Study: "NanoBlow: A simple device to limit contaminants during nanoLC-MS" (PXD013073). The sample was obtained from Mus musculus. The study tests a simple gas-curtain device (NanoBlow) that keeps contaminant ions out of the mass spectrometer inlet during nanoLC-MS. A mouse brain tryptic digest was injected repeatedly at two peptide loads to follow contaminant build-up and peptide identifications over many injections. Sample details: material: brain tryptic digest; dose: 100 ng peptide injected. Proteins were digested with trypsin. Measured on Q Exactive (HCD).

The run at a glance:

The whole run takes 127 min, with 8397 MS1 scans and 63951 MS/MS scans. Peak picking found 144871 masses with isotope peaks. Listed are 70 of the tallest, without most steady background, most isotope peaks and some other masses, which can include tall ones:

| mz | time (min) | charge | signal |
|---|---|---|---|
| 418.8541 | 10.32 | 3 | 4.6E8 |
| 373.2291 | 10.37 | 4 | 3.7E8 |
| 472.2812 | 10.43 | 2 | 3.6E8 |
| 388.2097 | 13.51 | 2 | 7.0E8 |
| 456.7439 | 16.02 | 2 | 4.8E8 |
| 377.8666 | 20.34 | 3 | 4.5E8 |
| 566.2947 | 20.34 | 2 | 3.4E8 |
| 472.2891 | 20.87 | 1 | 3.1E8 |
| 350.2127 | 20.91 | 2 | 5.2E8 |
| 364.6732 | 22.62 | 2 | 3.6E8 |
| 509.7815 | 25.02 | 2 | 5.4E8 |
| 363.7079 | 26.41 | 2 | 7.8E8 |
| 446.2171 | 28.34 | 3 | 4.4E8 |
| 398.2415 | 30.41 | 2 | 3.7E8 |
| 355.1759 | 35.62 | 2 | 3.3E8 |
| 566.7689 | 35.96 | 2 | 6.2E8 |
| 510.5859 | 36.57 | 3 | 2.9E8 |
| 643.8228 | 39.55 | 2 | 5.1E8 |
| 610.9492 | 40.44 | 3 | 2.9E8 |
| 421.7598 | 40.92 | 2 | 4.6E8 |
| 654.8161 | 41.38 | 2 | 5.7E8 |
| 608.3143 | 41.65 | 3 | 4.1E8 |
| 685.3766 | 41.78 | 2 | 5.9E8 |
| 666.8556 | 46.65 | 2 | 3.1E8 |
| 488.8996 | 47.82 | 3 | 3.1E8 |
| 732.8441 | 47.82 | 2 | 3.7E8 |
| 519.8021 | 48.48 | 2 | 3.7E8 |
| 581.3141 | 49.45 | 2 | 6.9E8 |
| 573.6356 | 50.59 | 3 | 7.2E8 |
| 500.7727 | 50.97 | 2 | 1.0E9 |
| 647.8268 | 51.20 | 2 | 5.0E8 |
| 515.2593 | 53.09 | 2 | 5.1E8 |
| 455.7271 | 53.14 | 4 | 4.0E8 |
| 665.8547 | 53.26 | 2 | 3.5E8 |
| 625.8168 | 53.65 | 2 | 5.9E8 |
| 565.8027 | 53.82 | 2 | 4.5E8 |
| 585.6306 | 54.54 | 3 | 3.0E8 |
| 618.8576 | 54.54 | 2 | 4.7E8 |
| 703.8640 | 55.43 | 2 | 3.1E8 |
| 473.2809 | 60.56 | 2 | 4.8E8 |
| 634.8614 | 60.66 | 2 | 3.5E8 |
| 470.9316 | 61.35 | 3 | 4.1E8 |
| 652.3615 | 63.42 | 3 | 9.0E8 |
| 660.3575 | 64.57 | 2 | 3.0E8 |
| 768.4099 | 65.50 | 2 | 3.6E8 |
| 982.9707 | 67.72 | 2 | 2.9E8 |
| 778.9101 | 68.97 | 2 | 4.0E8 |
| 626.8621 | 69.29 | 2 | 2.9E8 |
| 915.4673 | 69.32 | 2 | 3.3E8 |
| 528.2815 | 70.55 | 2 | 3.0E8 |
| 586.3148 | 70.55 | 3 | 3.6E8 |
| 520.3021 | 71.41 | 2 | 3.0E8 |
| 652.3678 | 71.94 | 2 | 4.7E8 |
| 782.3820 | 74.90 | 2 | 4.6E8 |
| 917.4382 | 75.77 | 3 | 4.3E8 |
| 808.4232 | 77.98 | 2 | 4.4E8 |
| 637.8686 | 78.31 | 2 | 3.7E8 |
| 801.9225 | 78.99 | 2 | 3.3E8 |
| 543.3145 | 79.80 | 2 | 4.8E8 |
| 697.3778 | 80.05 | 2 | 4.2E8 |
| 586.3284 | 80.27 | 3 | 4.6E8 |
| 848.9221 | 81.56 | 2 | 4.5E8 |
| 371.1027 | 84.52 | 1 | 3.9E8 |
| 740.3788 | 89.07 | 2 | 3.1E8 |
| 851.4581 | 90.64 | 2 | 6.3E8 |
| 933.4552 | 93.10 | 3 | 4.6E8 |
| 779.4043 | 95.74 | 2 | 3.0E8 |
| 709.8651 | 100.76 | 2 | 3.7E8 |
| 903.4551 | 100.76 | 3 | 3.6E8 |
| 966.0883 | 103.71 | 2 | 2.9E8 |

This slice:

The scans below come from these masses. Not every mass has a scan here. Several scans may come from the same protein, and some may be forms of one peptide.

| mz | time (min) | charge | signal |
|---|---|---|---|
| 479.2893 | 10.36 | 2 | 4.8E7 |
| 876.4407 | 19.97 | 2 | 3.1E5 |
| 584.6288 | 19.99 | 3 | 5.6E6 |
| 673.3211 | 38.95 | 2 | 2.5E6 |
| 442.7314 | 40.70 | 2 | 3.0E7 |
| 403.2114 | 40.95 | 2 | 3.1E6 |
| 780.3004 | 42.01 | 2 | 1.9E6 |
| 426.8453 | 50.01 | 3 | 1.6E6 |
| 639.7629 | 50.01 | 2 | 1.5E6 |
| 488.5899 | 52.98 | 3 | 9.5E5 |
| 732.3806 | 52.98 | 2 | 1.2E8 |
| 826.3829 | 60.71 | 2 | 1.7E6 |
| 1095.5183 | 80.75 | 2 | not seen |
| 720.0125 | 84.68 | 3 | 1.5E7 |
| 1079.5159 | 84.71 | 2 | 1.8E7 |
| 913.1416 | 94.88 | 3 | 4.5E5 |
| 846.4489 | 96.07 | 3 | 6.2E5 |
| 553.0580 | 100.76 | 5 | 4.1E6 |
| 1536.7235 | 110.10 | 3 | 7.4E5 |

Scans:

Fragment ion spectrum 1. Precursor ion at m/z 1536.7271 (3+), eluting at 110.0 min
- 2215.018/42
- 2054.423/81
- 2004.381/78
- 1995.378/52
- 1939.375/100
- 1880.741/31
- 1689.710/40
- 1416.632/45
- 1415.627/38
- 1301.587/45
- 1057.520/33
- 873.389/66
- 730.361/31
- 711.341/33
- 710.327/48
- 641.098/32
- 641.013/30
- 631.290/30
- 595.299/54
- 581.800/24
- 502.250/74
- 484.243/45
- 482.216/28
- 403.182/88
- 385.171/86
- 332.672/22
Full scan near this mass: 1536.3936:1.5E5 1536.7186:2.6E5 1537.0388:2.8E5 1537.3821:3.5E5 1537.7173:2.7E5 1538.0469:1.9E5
Best candidate: VSDTVVEPYNATLSIHQLVENTDETYC[+57.0215]IDNEALYDIC[+57.0215]FR picked at isotope +1, speculative / VSDTVVEPYNATLSIHQLVENTDETYC[+57.0215]IDN[+0.9840]EALYDIC[+57.0215]FR, speculative
Either deamidation, or the instrument picked a heavier isotope.
From: Tubulin beta-3 chain (Tubb3, Q9ERD7), if the peptide is right
Fragment matches, assuming the first:
385.171  b4-H2O+
403.182  b4+
482.216  y3+
484.243  b5-H2O+
502.250  b5+
595.299  y4+
710.327  y5+
730.361  b7+
873.389  y6+
1057.520  y8+
1415.627  y11+
1416.632  y11+ isotope
1939.375  y32++
1995.378  y33-NH3++

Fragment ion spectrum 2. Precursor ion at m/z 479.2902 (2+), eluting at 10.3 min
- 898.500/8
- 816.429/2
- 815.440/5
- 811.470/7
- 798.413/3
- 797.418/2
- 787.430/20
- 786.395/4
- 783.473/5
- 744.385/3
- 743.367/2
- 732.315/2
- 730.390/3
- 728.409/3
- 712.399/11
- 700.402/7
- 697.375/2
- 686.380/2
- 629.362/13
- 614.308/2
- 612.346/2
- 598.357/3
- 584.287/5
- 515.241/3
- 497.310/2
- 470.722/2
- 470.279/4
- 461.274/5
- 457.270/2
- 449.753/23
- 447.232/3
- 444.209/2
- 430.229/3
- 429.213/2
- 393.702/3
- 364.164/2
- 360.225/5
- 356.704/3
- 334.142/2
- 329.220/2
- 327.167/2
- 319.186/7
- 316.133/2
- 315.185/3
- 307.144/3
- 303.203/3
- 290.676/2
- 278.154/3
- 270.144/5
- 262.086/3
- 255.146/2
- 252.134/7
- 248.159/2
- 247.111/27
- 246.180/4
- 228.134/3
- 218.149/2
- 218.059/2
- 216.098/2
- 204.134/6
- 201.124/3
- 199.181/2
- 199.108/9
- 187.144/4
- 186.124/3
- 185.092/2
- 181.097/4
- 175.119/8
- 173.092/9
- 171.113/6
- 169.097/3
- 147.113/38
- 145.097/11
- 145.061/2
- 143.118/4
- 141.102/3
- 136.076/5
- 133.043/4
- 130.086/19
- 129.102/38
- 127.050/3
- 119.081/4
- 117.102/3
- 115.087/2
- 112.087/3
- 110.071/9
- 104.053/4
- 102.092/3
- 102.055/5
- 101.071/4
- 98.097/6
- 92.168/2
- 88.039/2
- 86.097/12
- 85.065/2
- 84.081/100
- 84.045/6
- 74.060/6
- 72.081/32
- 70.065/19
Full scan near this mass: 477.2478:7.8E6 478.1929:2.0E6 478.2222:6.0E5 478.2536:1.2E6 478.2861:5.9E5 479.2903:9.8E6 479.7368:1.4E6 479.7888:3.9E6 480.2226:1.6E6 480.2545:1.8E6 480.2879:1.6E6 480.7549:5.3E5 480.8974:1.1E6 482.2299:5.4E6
Best candidate: LSKPASQVK, fair / LSPKASQVK, speculative
Two adjacent residues could be the other way round.
Fragment matches, assuming the first:
70.065  immonium P
72.081  immonium V
84.045  immonium Q-NH3
84.081  immonium K-NH3
86.097  immonium L/I
101.071  immonium Q
129.102  y1-H2O+
130.086  y1-NH3+
147.113  y1+
201.124  b2+
246.180  y2+
315.185  y6++
329.220  b3+
356.704  b7++
461.274  y4+
497.310  b5+
629.362  y6+
712.399  b7+
783.473  a8+
811.470  b8+

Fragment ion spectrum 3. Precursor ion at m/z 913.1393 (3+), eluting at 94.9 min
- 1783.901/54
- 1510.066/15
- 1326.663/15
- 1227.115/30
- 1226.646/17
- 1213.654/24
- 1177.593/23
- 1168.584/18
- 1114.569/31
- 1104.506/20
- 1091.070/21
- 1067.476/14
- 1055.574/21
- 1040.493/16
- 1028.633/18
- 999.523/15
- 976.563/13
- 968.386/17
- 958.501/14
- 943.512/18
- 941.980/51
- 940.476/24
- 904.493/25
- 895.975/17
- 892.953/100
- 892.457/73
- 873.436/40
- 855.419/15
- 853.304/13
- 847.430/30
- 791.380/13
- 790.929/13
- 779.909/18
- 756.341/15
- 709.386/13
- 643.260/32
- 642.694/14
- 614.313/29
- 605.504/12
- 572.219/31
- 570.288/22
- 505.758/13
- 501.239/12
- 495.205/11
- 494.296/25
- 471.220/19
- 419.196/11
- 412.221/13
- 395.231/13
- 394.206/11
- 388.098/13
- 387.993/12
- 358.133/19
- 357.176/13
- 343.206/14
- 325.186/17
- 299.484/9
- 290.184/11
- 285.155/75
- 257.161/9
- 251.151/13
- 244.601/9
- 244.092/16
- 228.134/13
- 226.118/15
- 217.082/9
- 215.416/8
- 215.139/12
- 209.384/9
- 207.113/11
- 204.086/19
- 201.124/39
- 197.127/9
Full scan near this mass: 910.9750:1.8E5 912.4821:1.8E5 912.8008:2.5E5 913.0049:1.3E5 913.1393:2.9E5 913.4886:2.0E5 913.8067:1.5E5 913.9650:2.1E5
Best candidate: NGIVN[+0.9840]ENIVPEGYDFVFRPISASAK, speculative / NGIVNEN[+0.9840]IVPEGYDFVFRPISASAK, speculative
Same sequence; the site is what is uncertain.
From: Intermembrane lipid transfer protein VPS13A (Vps13a, Q5H8C4), if the peptide is right
Fragment matches, assuming the first:
201.124  y2-NH3+
257.161  a3+
285.155  b3+
357.176  int(ENI)
855.419  b8+
892.457  y16++
892.953  y16++ isotope
941.980  y17++
976.563  y9+
1168.584  y21-H2O++
1177.593  y21++
1227.115  y22++
1783.901  y16+

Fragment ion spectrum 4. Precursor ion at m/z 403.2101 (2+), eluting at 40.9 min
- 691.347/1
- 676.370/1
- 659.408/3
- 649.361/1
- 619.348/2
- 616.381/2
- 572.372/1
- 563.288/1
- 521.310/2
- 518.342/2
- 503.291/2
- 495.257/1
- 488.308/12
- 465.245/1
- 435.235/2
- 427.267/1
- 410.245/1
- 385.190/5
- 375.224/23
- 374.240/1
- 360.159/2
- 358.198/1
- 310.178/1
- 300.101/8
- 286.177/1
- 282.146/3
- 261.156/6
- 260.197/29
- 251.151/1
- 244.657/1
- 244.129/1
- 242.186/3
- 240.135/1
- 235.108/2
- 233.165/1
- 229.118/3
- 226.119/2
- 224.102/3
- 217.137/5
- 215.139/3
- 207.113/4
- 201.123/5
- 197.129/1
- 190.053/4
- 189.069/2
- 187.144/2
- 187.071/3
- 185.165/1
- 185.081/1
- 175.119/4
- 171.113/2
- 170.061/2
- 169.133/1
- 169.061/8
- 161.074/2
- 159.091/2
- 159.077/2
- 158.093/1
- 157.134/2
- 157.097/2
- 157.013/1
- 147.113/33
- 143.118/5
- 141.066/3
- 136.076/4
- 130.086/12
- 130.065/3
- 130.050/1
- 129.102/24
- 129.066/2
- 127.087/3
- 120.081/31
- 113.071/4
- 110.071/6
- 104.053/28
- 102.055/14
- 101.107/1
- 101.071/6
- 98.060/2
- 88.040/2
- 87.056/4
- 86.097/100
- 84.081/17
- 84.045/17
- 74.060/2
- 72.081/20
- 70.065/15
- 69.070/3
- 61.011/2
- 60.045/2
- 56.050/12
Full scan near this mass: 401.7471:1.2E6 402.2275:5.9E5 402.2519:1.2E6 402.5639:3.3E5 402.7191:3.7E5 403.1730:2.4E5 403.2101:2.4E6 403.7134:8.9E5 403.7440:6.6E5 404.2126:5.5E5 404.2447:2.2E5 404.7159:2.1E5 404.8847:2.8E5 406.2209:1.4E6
Best candidate: EGMIDIK, firm
From: Ras-related protein Rab-6B (Rab6b, P61294)
Fragment matches:
84.045  immonium E-H2O
84.081  immonium K-NH3
86.097  immonium L/I
88.040  immonium D
101.107  immonium K
102.055  a1+
104.053  immonium M
129.102  y1-H2O+
130.086  y1-NH3+
147.113  y1+
159.077  a2+
161.074  int(GM-CO)
169.061  b2-H2O+
187.071  b2+
189.069  int(GM)
201.123  int(ID-CO)
229.118  int(ID)
242.186  y2-H2O+
244.657  y4++
260.197  y2+
300.101  b3-H2O+
310.178  y5++
358.198  y3-NH3+
360.159  int(MID)
375.224  y3+
488.308  y4+
619.348  y5+
676.370  y6+

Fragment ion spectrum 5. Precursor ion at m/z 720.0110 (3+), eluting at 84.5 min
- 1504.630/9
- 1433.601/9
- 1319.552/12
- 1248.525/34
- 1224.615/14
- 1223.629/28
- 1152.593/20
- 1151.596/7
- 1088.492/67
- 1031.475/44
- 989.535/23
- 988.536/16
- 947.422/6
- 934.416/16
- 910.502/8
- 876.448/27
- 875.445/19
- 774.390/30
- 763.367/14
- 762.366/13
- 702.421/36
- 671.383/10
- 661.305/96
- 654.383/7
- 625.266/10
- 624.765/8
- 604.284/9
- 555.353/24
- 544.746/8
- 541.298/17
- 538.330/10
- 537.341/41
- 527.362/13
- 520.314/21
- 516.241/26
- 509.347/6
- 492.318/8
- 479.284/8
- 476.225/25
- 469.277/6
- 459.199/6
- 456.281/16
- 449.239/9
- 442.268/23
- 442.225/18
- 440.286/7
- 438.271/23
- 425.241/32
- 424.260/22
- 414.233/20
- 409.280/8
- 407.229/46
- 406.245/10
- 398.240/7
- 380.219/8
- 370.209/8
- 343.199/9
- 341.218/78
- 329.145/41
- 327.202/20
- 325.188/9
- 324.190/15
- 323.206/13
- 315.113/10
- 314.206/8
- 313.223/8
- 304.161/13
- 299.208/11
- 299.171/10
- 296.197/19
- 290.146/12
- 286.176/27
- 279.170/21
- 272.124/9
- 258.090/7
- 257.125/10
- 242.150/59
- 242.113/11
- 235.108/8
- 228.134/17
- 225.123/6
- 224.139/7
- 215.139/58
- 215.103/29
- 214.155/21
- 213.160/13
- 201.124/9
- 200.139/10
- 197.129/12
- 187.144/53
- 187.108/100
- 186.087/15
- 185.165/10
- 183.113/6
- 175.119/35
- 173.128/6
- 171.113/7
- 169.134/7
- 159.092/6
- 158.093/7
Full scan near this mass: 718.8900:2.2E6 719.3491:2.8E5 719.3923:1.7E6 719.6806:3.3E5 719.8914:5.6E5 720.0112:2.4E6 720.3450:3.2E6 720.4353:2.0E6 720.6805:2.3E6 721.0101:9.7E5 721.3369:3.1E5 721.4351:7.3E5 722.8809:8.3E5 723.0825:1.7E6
Best candidate: DVGGIVLANAC[+57.0215]GPC[+57.0215]IGQWDR, firm
From: Aconitate hydratase, mitochondrial (Aco2, Q99KI0)
Fragment matches:
158.093  y1-NH3+
159.092  immonium W
175.119  y1+
187.108  a2+
215.103  b2+
228.134  int(GGI)
257.125  int(ANA)
272.124  b3+
290.146  y2+
299.171  int(LAN)
315.113  int(C[+57.0215]GP)
327.202  int(VGGI)
329.145  b4+
370.209  int(LANA)
398.240  int(VLAN)
414.233  a5+
442.225  b5+
459.199  y3-NH3+
476.225  y3+
516.241  y8++
541.298  b6+
544.746  y9++
604.284  y4+
624.765  y10++
625.266  y10++ isotope
654.383  b7+
661.305  y5+
774.390  y6+
910.502  b10+
934.416  y7+
1031.475  y8+
1088.492  y9+
1224.615  b13+
1248.525  y10+
1319.552  y11+
1433.601  y12+
1504.630  y13+
Probably co-isolated: TLAYIITELDER, charge 2, m/z 718.89; its peaks: b2+ 215.139, b3+ 286.176, y2+ 304.161, b4+ 449.239, y6+ 762.366, y7+ 875.445, y8+ 988.536, y9+ 1151.596

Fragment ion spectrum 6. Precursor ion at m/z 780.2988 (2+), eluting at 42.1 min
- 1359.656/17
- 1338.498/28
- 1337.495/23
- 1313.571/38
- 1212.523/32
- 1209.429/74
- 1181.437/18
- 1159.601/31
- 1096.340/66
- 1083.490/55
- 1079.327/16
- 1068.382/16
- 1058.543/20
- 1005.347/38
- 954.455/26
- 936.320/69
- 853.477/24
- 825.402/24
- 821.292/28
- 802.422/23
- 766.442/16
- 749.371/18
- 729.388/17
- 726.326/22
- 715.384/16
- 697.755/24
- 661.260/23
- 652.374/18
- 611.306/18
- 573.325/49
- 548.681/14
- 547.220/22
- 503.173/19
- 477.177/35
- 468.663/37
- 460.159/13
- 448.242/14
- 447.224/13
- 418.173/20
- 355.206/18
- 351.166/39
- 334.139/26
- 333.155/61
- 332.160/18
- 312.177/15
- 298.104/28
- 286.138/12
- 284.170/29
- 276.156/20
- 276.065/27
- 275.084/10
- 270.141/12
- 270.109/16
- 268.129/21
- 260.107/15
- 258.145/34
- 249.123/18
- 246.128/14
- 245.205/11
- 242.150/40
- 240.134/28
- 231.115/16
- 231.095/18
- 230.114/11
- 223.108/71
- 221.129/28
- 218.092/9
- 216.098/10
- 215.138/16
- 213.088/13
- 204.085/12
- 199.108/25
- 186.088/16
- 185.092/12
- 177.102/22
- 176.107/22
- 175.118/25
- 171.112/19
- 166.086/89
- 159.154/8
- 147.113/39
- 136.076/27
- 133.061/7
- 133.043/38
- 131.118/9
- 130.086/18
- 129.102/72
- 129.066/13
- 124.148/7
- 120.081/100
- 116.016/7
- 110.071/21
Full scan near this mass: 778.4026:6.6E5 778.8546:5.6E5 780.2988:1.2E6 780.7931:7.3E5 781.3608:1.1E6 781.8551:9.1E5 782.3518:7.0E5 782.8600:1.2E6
Best candidate: KEC[+57.0215]ENC[+57.0215]DC[+57.0215]LQGF, firm
From: Tubulin beta-3 chain (Tubb3, Q9ERD7)
Fragment matches:
120.081  immonium F
133.043  immonium C(cam)
166.086  y1+
223.108  y2+
240.134  b2-H2O+
258.145  b2+
333.155  y3-H2O+
334.139  y3-NH3+
351.166  y3+
418.173  b3+
447.224  y4-NH3+
468.663  b7++
547.220  b4+
548.681  b8++
661.260  b5+
697.755  b11++
821.292  b6+
936.320  b7+
1079.327  b8-NH3+
1096.340  b8+
1181.437  a9+
1209.429  b9+
1337.495  b10+
1338.498  b10+ isotope

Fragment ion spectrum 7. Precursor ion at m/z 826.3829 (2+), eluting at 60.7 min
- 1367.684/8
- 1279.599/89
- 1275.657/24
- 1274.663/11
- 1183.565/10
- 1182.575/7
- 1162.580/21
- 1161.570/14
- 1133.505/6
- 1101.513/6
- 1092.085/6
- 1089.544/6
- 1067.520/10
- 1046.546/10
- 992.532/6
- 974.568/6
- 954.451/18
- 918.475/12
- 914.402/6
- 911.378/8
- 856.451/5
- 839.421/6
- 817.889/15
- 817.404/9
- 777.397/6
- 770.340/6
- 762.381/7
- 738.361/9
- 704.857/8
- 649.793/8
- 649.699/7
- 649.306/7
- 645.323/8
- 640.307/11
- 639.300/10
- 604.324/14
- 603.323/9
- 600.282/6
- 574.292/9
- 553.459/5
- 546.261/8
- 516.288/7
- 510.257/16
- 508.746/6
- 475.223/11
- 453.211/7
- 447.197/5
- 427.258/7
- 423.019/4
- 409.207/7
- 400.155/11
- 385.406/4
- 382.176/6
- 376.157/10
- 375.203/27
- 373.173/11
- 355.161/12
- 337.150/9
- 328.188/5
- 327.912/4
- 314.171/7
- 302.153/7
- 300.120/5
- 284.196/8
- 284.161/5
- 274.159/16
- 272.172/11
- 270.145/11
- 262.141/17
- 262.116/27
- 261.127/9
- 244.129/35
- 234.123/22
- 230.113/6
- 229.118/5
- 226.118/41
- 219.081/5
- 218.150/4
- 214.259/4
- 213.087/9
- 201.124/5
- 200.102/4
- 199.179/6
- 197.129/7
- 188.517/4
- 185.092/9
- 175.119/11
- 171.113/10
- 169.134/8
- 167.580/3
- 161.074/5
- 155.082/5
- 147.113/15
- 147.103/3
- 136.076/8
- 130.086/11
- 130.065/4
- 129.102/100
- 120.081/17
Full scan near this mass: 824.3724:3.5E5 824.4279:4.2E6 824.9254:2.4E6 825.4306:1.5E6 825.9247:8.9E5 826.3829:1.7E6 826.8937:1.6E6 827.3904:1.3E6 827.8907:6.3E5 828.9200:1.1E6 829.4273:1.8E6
Best candidate: [+42.0106]-SDKPDLSEVETFDK, good
From: Thymosin beta 15b like (Tmsb15l, Q8C0W0)
Fragment matches:
120.081  immonium F
129.102  y1-H2O+
130.086  y1-NH3+
147.113  y1+
244.129  y2-H2O+
262.141  y2+
355.161  b3-H2O+
373.173  b3+
409.207  y3+
510.257  y4+
639.300  y5+
640.307  y11++
738.361  y6+
817.889  parent-NH3++
914.402  b8+
954.451  y8+
1067.520  y9+
1182.575  y10+
1279.599  y11+

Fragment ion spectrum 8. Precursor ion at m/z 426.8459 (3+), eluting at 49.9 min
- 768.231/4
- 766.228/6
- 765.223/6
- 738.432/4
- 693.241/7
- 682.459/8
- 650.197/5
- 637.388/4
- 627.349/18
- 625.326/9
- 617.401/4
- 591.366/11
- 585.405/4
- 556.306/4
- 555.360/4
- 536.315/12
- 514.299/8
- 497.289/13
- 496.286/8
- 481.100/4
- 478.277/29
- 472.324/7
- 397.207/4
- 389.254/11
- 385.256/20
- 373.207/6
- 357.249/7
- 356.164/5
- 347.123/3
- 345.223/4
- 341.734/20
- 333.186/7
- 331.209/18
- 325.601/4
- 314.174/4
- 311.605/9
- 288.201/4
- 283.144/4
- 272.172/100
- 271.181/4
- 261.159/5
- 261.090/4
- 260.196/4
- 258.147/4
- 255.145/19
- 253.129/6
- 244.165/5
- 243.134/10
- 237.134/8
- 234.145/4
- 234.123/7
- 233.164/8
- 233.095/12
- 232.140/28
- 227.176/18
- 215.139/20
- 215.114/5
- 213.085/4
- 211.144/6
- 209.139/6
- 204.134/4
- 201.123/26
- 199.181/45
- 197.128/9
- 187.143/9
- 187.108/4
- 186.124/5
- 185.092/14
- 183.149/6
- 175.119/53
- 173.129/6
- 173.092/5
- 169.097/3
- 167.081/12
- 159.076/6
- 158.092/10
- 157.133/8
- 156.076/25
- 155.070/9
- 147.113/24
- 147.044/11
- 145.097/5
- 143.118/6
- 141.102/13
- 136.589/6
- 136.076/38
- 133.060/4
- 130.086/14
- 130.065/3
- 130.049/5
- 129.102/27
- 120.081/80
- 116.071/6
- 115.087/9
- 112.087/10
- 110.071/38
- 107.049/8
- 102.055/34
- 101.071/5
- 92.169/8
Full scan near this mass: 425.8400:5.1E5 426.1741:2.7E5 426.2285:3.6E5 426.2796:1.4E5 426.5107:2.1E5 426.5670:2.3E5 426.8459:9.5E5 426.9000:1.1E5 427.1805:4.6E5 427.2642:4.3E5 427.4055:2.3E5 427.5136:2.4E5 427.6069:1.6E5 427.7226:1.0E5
Best candidate: LEAPDADELPR, carrying an iron(III) ion in place of three protons (+52.911 Da) at an undetermined site, good
From: Aconitate hydratase, mitochondrial (Aco2, Q99KI0)
Fragment matches:
102.055  immonium E
112.087  immonium R-NH3
136.589  y2++
158.092  y1-NH3+
175.119  y1+
215.139  a2+
243.134  b2+
255.145  y2-NH3+
272.172  y2+
314.174  b3+
385.256  y3+
496.286  y4-H2O+
514.299  y4+
650.197  b6+
765.223  b7+

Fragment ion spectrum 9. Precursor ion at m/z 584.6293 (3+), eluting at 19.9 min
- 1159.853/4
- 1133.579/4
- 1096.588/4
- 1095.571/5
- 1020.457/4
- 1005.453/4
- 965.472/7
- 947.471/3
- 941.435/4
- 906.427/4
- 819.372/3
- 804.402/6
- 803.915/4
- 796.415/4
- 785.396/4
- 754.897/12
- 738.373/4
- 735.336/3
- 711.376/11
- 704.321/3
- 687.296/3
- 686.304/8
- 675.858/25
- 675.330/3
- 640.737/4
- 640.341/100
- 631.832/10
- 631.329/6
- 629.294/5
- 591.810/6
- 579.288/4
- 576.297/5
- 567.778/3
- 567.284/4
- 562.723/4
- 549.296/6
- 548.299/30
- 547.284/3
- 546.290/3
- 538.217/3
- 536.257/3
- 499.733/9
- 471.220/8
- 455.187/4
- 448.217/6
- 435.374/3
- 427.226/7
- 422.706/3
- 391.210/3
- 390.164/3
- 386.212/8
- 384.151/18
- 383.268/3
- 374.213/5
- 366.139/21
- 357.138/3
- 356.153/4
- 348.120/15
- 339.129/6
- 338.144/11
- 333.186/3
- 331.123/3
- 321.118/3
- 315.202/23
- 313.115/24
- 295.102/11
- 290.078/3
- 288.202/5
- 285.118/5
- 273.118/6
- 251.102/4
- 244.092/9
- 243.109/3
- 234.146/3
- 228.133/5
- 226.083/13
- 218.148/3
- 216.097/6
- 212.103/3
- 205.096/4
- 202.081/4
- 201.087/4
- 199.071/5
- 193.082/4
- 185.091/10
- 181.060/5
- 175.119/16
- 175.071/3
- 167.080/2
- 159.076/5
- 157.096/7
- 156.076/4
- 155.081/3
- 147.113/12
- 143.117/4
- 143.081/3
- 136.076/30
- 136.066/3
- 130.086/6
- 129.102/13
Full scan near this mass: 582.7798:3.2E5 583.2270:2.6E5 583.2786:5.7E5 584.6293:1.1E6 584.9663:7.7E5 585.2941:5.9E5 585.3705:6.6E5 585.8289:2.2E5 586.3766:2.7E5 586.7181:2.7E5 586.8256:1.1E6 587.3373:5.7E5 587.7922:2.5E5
Best candidate: ENSAAPSPGRPQSASPAK, firm
From: Paralemmin-1 (Palm, Q9Z0P4)
Fragment matches:
129.102  y1-H2O+
130.086  y1-NH3+
143.081  int(AA)
147.113  y1+
155.081  int(PG)
157.096  int(PS-CO)
159.076  int(SA)
167.080  int(PS-H2O)
185.091  int(PS)
202.081  int(NS)
216.097  a2+
218.148  y2+
226.083  b2-H2O+
228.133  y5-H2O++
244.092  b2+
273.118  int(NSA)
313.115  b3-H2O+
315.202  y3+
331.123  b3+
384.151  b4-H2O+
455.187  b5-H2O+
471.220  int(PQSAS)
548.299  y11++
591.810  y12++
631.329  y13-H2O++
631.832  y13-NH3++
640.341  y13++
675.858  y14++
711.376  y15++
754.897  y16++
1095.571  y11+

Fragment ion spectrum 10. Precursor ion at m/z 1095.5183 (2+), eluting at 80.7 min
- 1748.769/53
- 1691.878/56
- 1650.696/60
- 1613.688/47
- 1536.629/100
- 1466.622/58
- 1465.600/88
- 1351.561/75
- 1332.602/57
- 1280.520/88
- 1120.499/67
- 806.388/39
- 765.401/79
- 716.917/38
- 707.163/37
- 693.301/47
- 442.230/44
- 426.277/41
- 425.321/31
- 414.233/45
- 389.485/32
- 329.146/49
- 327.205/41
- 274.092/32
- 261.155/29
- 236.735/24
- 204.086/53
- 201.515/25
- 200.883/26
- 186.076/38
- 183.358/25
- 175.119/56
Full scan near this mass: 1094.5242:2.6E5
Relative to scan 5, the neutral mass is about 32.01 Da heavier. Shared peaks include scan 5's b4+, b5+ and y1+. Moved by the same mass: that scan's y5+ to 693.301, y6+ to 806.388, y9+ to 1120.499, y10+ to 1280.520, y11+ to 1351.561.
Best candidate: DVGGIVLANAC[+57.0215]GPC[+57.0215]IGQW[+31.9898]DR, good
From: Aconitate hydratase, mitochondrial (Aco2, Q99KI0)
Fragment matches:
175.119  y1+
327.205  int(VGGI)
329.146  b4+
414.233  a5+
442.230  b5+
693.301  y5+
806.388  y6+
1120.499  y9+
1280.520  y10+
1351.561  y11+
1465.600  y12+
1536.629  y13+
1748.769  y15+

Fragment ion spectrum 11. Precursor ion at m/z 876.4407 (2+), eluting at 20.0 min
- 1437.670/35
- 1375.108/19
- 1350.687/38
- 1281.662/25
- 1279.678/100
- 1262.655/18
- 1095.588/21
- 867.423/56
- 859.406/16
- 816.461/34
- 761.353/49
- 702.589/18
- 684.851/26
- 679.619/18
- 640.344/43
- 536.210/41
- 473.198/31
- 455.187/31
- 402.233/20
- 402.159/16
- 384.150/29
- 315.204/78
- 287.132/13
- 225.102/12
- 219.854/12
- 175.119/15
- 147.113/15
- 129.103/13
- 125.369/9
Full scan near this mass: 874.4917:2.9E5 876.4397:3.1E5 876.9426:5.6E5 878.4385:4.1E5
The same neutral mass as scan 9, at another charge and at about the same time. The peaks in common include that scan's y1+, y3+, y11+ and y13++.
Best candidate: ENSAAPSPGRPQSASPAK, good
From: Paralemmin-1 (Palm, Q9Z0P4)
Fragment matches:
129.103  y1-H2O+
147.113  y1+
315.204  y3+
384.150  b4-H2O+
402.159  b4+
402.233  y4+
455.187  b5-H2O+
473.198  b5+
640.344  y13++
867.423  parent-H2O++
1095.588  y11+
1262.655  y13-NH3+
1279.678  y13+
1350.687  y14+
1437.670  b15+

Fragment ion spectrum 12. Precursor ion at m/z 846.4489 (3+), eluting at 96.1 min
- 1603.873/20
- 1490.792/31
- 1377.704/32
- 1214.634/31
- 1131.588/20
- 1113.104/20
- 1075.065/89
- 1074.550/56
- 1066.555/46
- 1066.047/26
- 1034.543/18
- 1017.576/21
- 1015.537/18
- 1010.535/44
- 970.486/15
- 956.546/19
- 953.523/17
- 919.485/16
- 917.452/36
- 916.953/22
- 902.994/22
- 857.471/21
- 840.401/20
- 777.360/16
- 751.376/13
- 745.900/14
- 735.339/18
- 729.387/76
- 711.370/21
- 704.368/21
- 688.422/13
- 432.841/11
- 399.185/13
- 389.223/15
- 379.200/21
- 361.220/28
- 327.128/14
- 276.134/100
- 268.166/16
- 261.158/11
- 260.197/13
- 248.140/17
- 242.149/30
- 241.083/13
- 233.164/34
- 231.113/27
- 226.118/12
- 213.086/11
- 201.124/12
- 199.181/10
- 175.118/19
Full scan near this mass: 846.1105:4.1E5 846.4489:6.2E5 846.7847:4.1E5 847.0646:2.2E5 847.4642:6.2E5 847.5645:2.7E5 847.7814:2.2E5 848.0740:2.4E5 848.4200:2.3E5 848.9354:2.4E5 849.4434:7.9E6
Best candidate: AGFIQDTSLILYEEVKPNLTER picked at isotope +1, fair / AGFIQ[+0.9840]DTSLILYEEVKPNLTER, speculative
Either deamidation, or the instrument picked a heavier isotope.
From: Ubiquitin carboxyl-terminal hydrolase 7 (Usp7, Q6A4J8)
Fragment matches, assuming the first:
175.118  y1+
201.124  int(SL)
233.164  int(FI-CO)
242.149  int(IQ)
248.140  a3+
261.158  int(FI)
276.134  b3+
361.220  a4+
389.223  b4+
711.370  y6-H2O+
729.387  y6+
745.900  y12++
857.471  y7+
956.546  y8+
1010.535  y17++
1066.047  y18-NH3++
1066.555  b19++
1074.550  y18++
1214.634  y10+
1377.704  y11+
1490.792  y12+
1603.873  y13+

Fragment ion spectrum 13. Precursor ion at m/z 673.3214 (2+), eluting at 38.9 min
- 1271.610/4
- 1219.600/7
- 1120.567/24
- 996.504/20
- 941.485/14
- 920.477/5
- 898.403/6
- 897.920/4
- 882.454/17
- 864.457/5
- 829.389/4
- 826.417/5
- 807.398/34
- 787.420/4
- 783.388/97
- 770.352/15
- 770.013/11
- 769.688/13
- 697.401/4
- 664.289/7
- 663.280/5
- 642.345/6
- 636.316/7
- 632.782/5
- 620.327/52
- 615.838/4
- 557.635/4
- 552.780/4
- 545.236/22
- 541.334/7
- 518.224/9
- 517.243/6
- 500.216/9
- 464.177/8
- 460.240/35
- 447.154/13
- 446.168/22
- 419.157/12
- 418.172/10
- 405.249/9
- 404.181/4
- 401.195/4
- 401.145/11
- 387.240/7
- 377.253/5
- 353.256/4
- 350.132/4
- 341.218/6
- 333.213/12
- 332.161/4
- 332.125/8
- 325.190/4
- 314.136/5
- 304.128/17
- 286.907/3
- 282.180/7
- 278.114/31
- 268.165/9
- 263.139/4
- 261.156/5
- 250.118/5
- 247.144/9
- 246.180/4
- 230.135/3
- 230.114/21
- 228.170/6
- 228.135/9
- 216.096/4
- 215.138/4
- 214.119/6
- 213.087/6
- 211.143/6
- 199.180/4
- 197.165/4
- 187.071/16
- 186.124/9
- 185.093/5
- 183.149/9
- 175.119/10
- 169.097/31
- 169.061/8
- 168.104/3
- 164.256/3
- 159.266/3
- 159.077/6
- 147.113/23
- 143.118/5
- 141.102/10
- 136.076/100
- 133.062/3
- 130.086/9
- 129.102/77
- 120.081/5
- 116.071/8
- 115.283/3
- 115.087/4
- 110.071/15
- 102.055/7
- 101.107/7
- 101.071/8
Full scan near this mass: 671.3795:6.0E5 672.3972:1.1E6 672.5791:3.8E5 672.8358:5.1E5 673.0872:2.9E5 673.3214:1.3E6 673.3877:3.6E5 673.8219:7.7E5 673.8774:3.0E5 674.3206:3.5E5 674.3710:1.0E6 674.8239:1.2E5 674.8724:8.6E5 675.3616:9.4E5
Best candidate: EGYNVYGTESVK, firm
From: Glutamate receptor 3 (Gria3, Q9Z2W9)
Fragment matches:
101.107  immonium K
102.055  a1+
129.102  y1-H2O+
130.086  y1-NH3+
136.076  immonium Y
147.113  y1+
159.077  a2+
169.061  b2-H2O+
187.071  b2+
228.170  y2-H2O+
246.180  y2+
332.125  b3-H2O+
333.213  y3+
350.132  b3+
446.168  b4-H2O+
447.154  b4-NH3+
464.177  b4+
545.236  b5-H2O+
620.327  y6+
783.388  y7+
864.457  y8-H2O+
882.454  y8+
996.504  y9+

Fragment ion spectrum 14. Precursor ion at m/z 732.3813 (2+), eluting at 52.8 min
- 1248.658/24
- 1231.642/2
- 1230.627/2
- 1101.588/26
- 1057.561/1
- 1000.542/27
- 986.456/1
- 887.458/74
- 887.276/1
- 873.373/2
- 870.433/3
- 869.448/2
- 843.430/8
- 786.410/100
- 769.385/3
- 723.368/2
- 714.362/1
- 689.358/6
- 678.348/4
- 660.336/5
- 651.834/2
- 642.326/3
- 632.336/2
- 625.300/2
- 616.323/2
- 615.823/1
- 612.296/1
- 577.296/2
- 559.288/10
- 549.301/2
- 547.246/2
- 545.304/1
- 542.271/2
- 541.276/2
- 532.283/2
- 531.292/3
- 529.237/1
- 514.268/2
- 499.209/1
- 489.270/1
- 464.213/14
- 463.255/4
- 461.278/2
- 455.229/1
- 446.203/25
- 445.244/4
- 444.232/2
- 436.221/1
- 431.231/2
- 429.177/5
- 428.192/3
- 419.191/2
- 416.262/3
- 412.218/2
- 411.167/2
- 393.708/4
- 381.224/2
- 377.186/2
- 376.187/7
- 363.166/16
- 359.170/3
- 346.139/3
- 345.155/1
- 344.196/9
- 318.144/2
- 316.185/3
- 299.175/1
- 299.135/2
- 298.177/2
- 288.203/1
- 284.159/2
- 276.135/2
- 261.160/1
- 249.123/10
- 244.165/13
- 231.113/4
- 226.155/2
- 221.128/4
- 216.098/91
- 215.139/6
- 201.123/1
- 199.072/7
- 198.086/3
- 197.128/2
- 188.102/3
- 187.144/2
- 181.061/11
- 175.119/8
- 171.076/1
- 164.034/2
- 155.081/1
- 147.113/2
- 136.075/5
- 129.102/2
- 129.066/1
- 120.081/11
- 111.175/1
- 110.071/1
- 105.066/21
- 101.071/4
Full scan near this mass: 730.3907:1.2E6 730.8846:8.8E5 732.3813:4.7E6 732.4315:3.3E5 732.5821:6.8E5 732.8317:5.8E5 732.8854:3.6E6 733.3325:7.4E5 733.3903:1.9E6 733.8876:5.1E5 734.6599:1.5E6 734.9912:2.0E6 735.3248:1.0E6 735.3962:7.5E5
Best candidate: SQFTITPGSEQIR, firm
From: Aconitate hydratase, mitochondrial (Aco2, Q99KI0)
Fragment matches:
101.071  immonium Q
120.081  immonium F
155.081  int(PG)
175.119  y1+
187.144  int(TI-CO)
188.102  a2+
197.128  int(TI-H2O)
198.086  b2-H2O+
199.072  b2-NH3+
215.139  int(TI)
216.098  b2+
221.128  int(FT-CO)
231.113  int(FT-H2O)
249.123  int(FT)
276.135  int(QF)
288.203  y2+
298.177  int(TIT-H2O)
316.185  int(TIT)
345.155  b3-H2O+
346.139  b3-NH3+
363.166  b3+
393.708  y7++
416.262  y3+
436.221  a4+
444.232  y8++
446.203  b4-H2O+
463.255  int(FTIT)
464.213  b4+
545.304  y4+
549.301  a5+
559.288  b5-H2O+
577.296  b5+
612.296  int(PGSEQI)
615.823  y11-H2O++
616.323  y11-NH3++
632.336  y5+
660.336  b6-H2O+
678.348  b6+
689.358  y6+
723.368  parent-H2O++
769.385  y7-NH3+
786.410  y7+
869.448  y8-H2O+
870.433  y8-NH3+
887.458  y8+
1000.542  y9+
1101.588  y10+
1248.658  y11+

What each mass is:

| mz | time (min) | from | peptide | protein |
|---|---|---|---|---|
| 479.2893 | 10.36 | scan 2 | LSKPASQVK (uncertain) | - |
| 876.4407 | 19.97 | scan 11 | ENSAAPSPGRPQSASPAK | Palm |
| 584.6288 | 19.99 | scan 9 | ENSAAPSPGRPQSASPAK | Palm |
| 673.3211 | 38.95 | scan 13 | EGYNVYGTESVK | Gria3 |
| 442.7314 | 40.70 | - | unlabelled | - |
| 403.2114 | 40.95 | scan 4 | EGMIDIK | Rab6b |
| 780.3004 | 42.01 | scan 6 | KEC[+57.0215]ENC[+57.0215]DC[+57.0215]LQGF | Tubb3 |
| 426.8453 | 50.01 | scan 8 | LEAPDADELPR plus an iron(III) ion in place of three protons (+52.911 Da), site not determined | Aco2 |
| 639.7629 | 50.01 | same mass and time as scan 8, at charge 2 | LEAPDADELPR and an iron(III) ion in place of three protons (+52.911 Da), position not fixed by the fragments | Aco2 |
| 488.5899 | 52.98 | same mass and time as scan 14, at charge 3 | SQFTITPGSEQIR | Aco2 |
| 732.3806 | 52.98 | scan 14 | SQFTITPGSEQIR | Aco2 |
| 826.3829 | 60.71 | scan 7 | [+42.0106]-SDKPDLSEVETFDK | Tmsb15l |
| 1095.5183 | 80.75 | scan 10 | DVGGIVLANAC[+57.0215]GPC[+57.0215]IGQW[+31.9898]DR | Aco2 |
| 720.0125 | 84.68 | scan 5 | DVGGIVLANAC[+57.0215]GPC[+57.0215]IGQWDR | Aco2 |
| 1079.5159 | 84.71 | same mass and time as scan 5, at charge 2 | DVGGIVLANAC[+57.0215]GPC[+57.0215]IGQWDR | Aco2 |
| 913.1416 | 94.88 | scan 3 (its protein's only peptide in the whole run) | NGIVN[+0.9840]ENIVPEGYDFVFRPISASAK (only a guess) | Vps13a, if the peptide is right (rests on one peptide) |
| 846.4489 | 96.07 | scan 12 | AGFIQDTSLILYEEVKPNLTER picked at isotope +1 (uncertain) | Usp7 |
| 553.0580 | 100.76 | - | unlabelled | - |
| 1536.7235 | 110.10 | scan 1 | VSDTVVEPYNATLSIHQLVENTDETYC[+57.0215]IDNEALYDIC[+57.0215]FR picked at isotope +1 (only a guess) | Tubb3, if the peptide is right |

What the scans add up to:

- Scans 5, 8, 10 and 14: 3 peptides of Aconitate hydratase, mitochondrial (Aco2, Q99KI0). These scans cover residues 412-424, 438-457 and 524-534 of its 780 residues.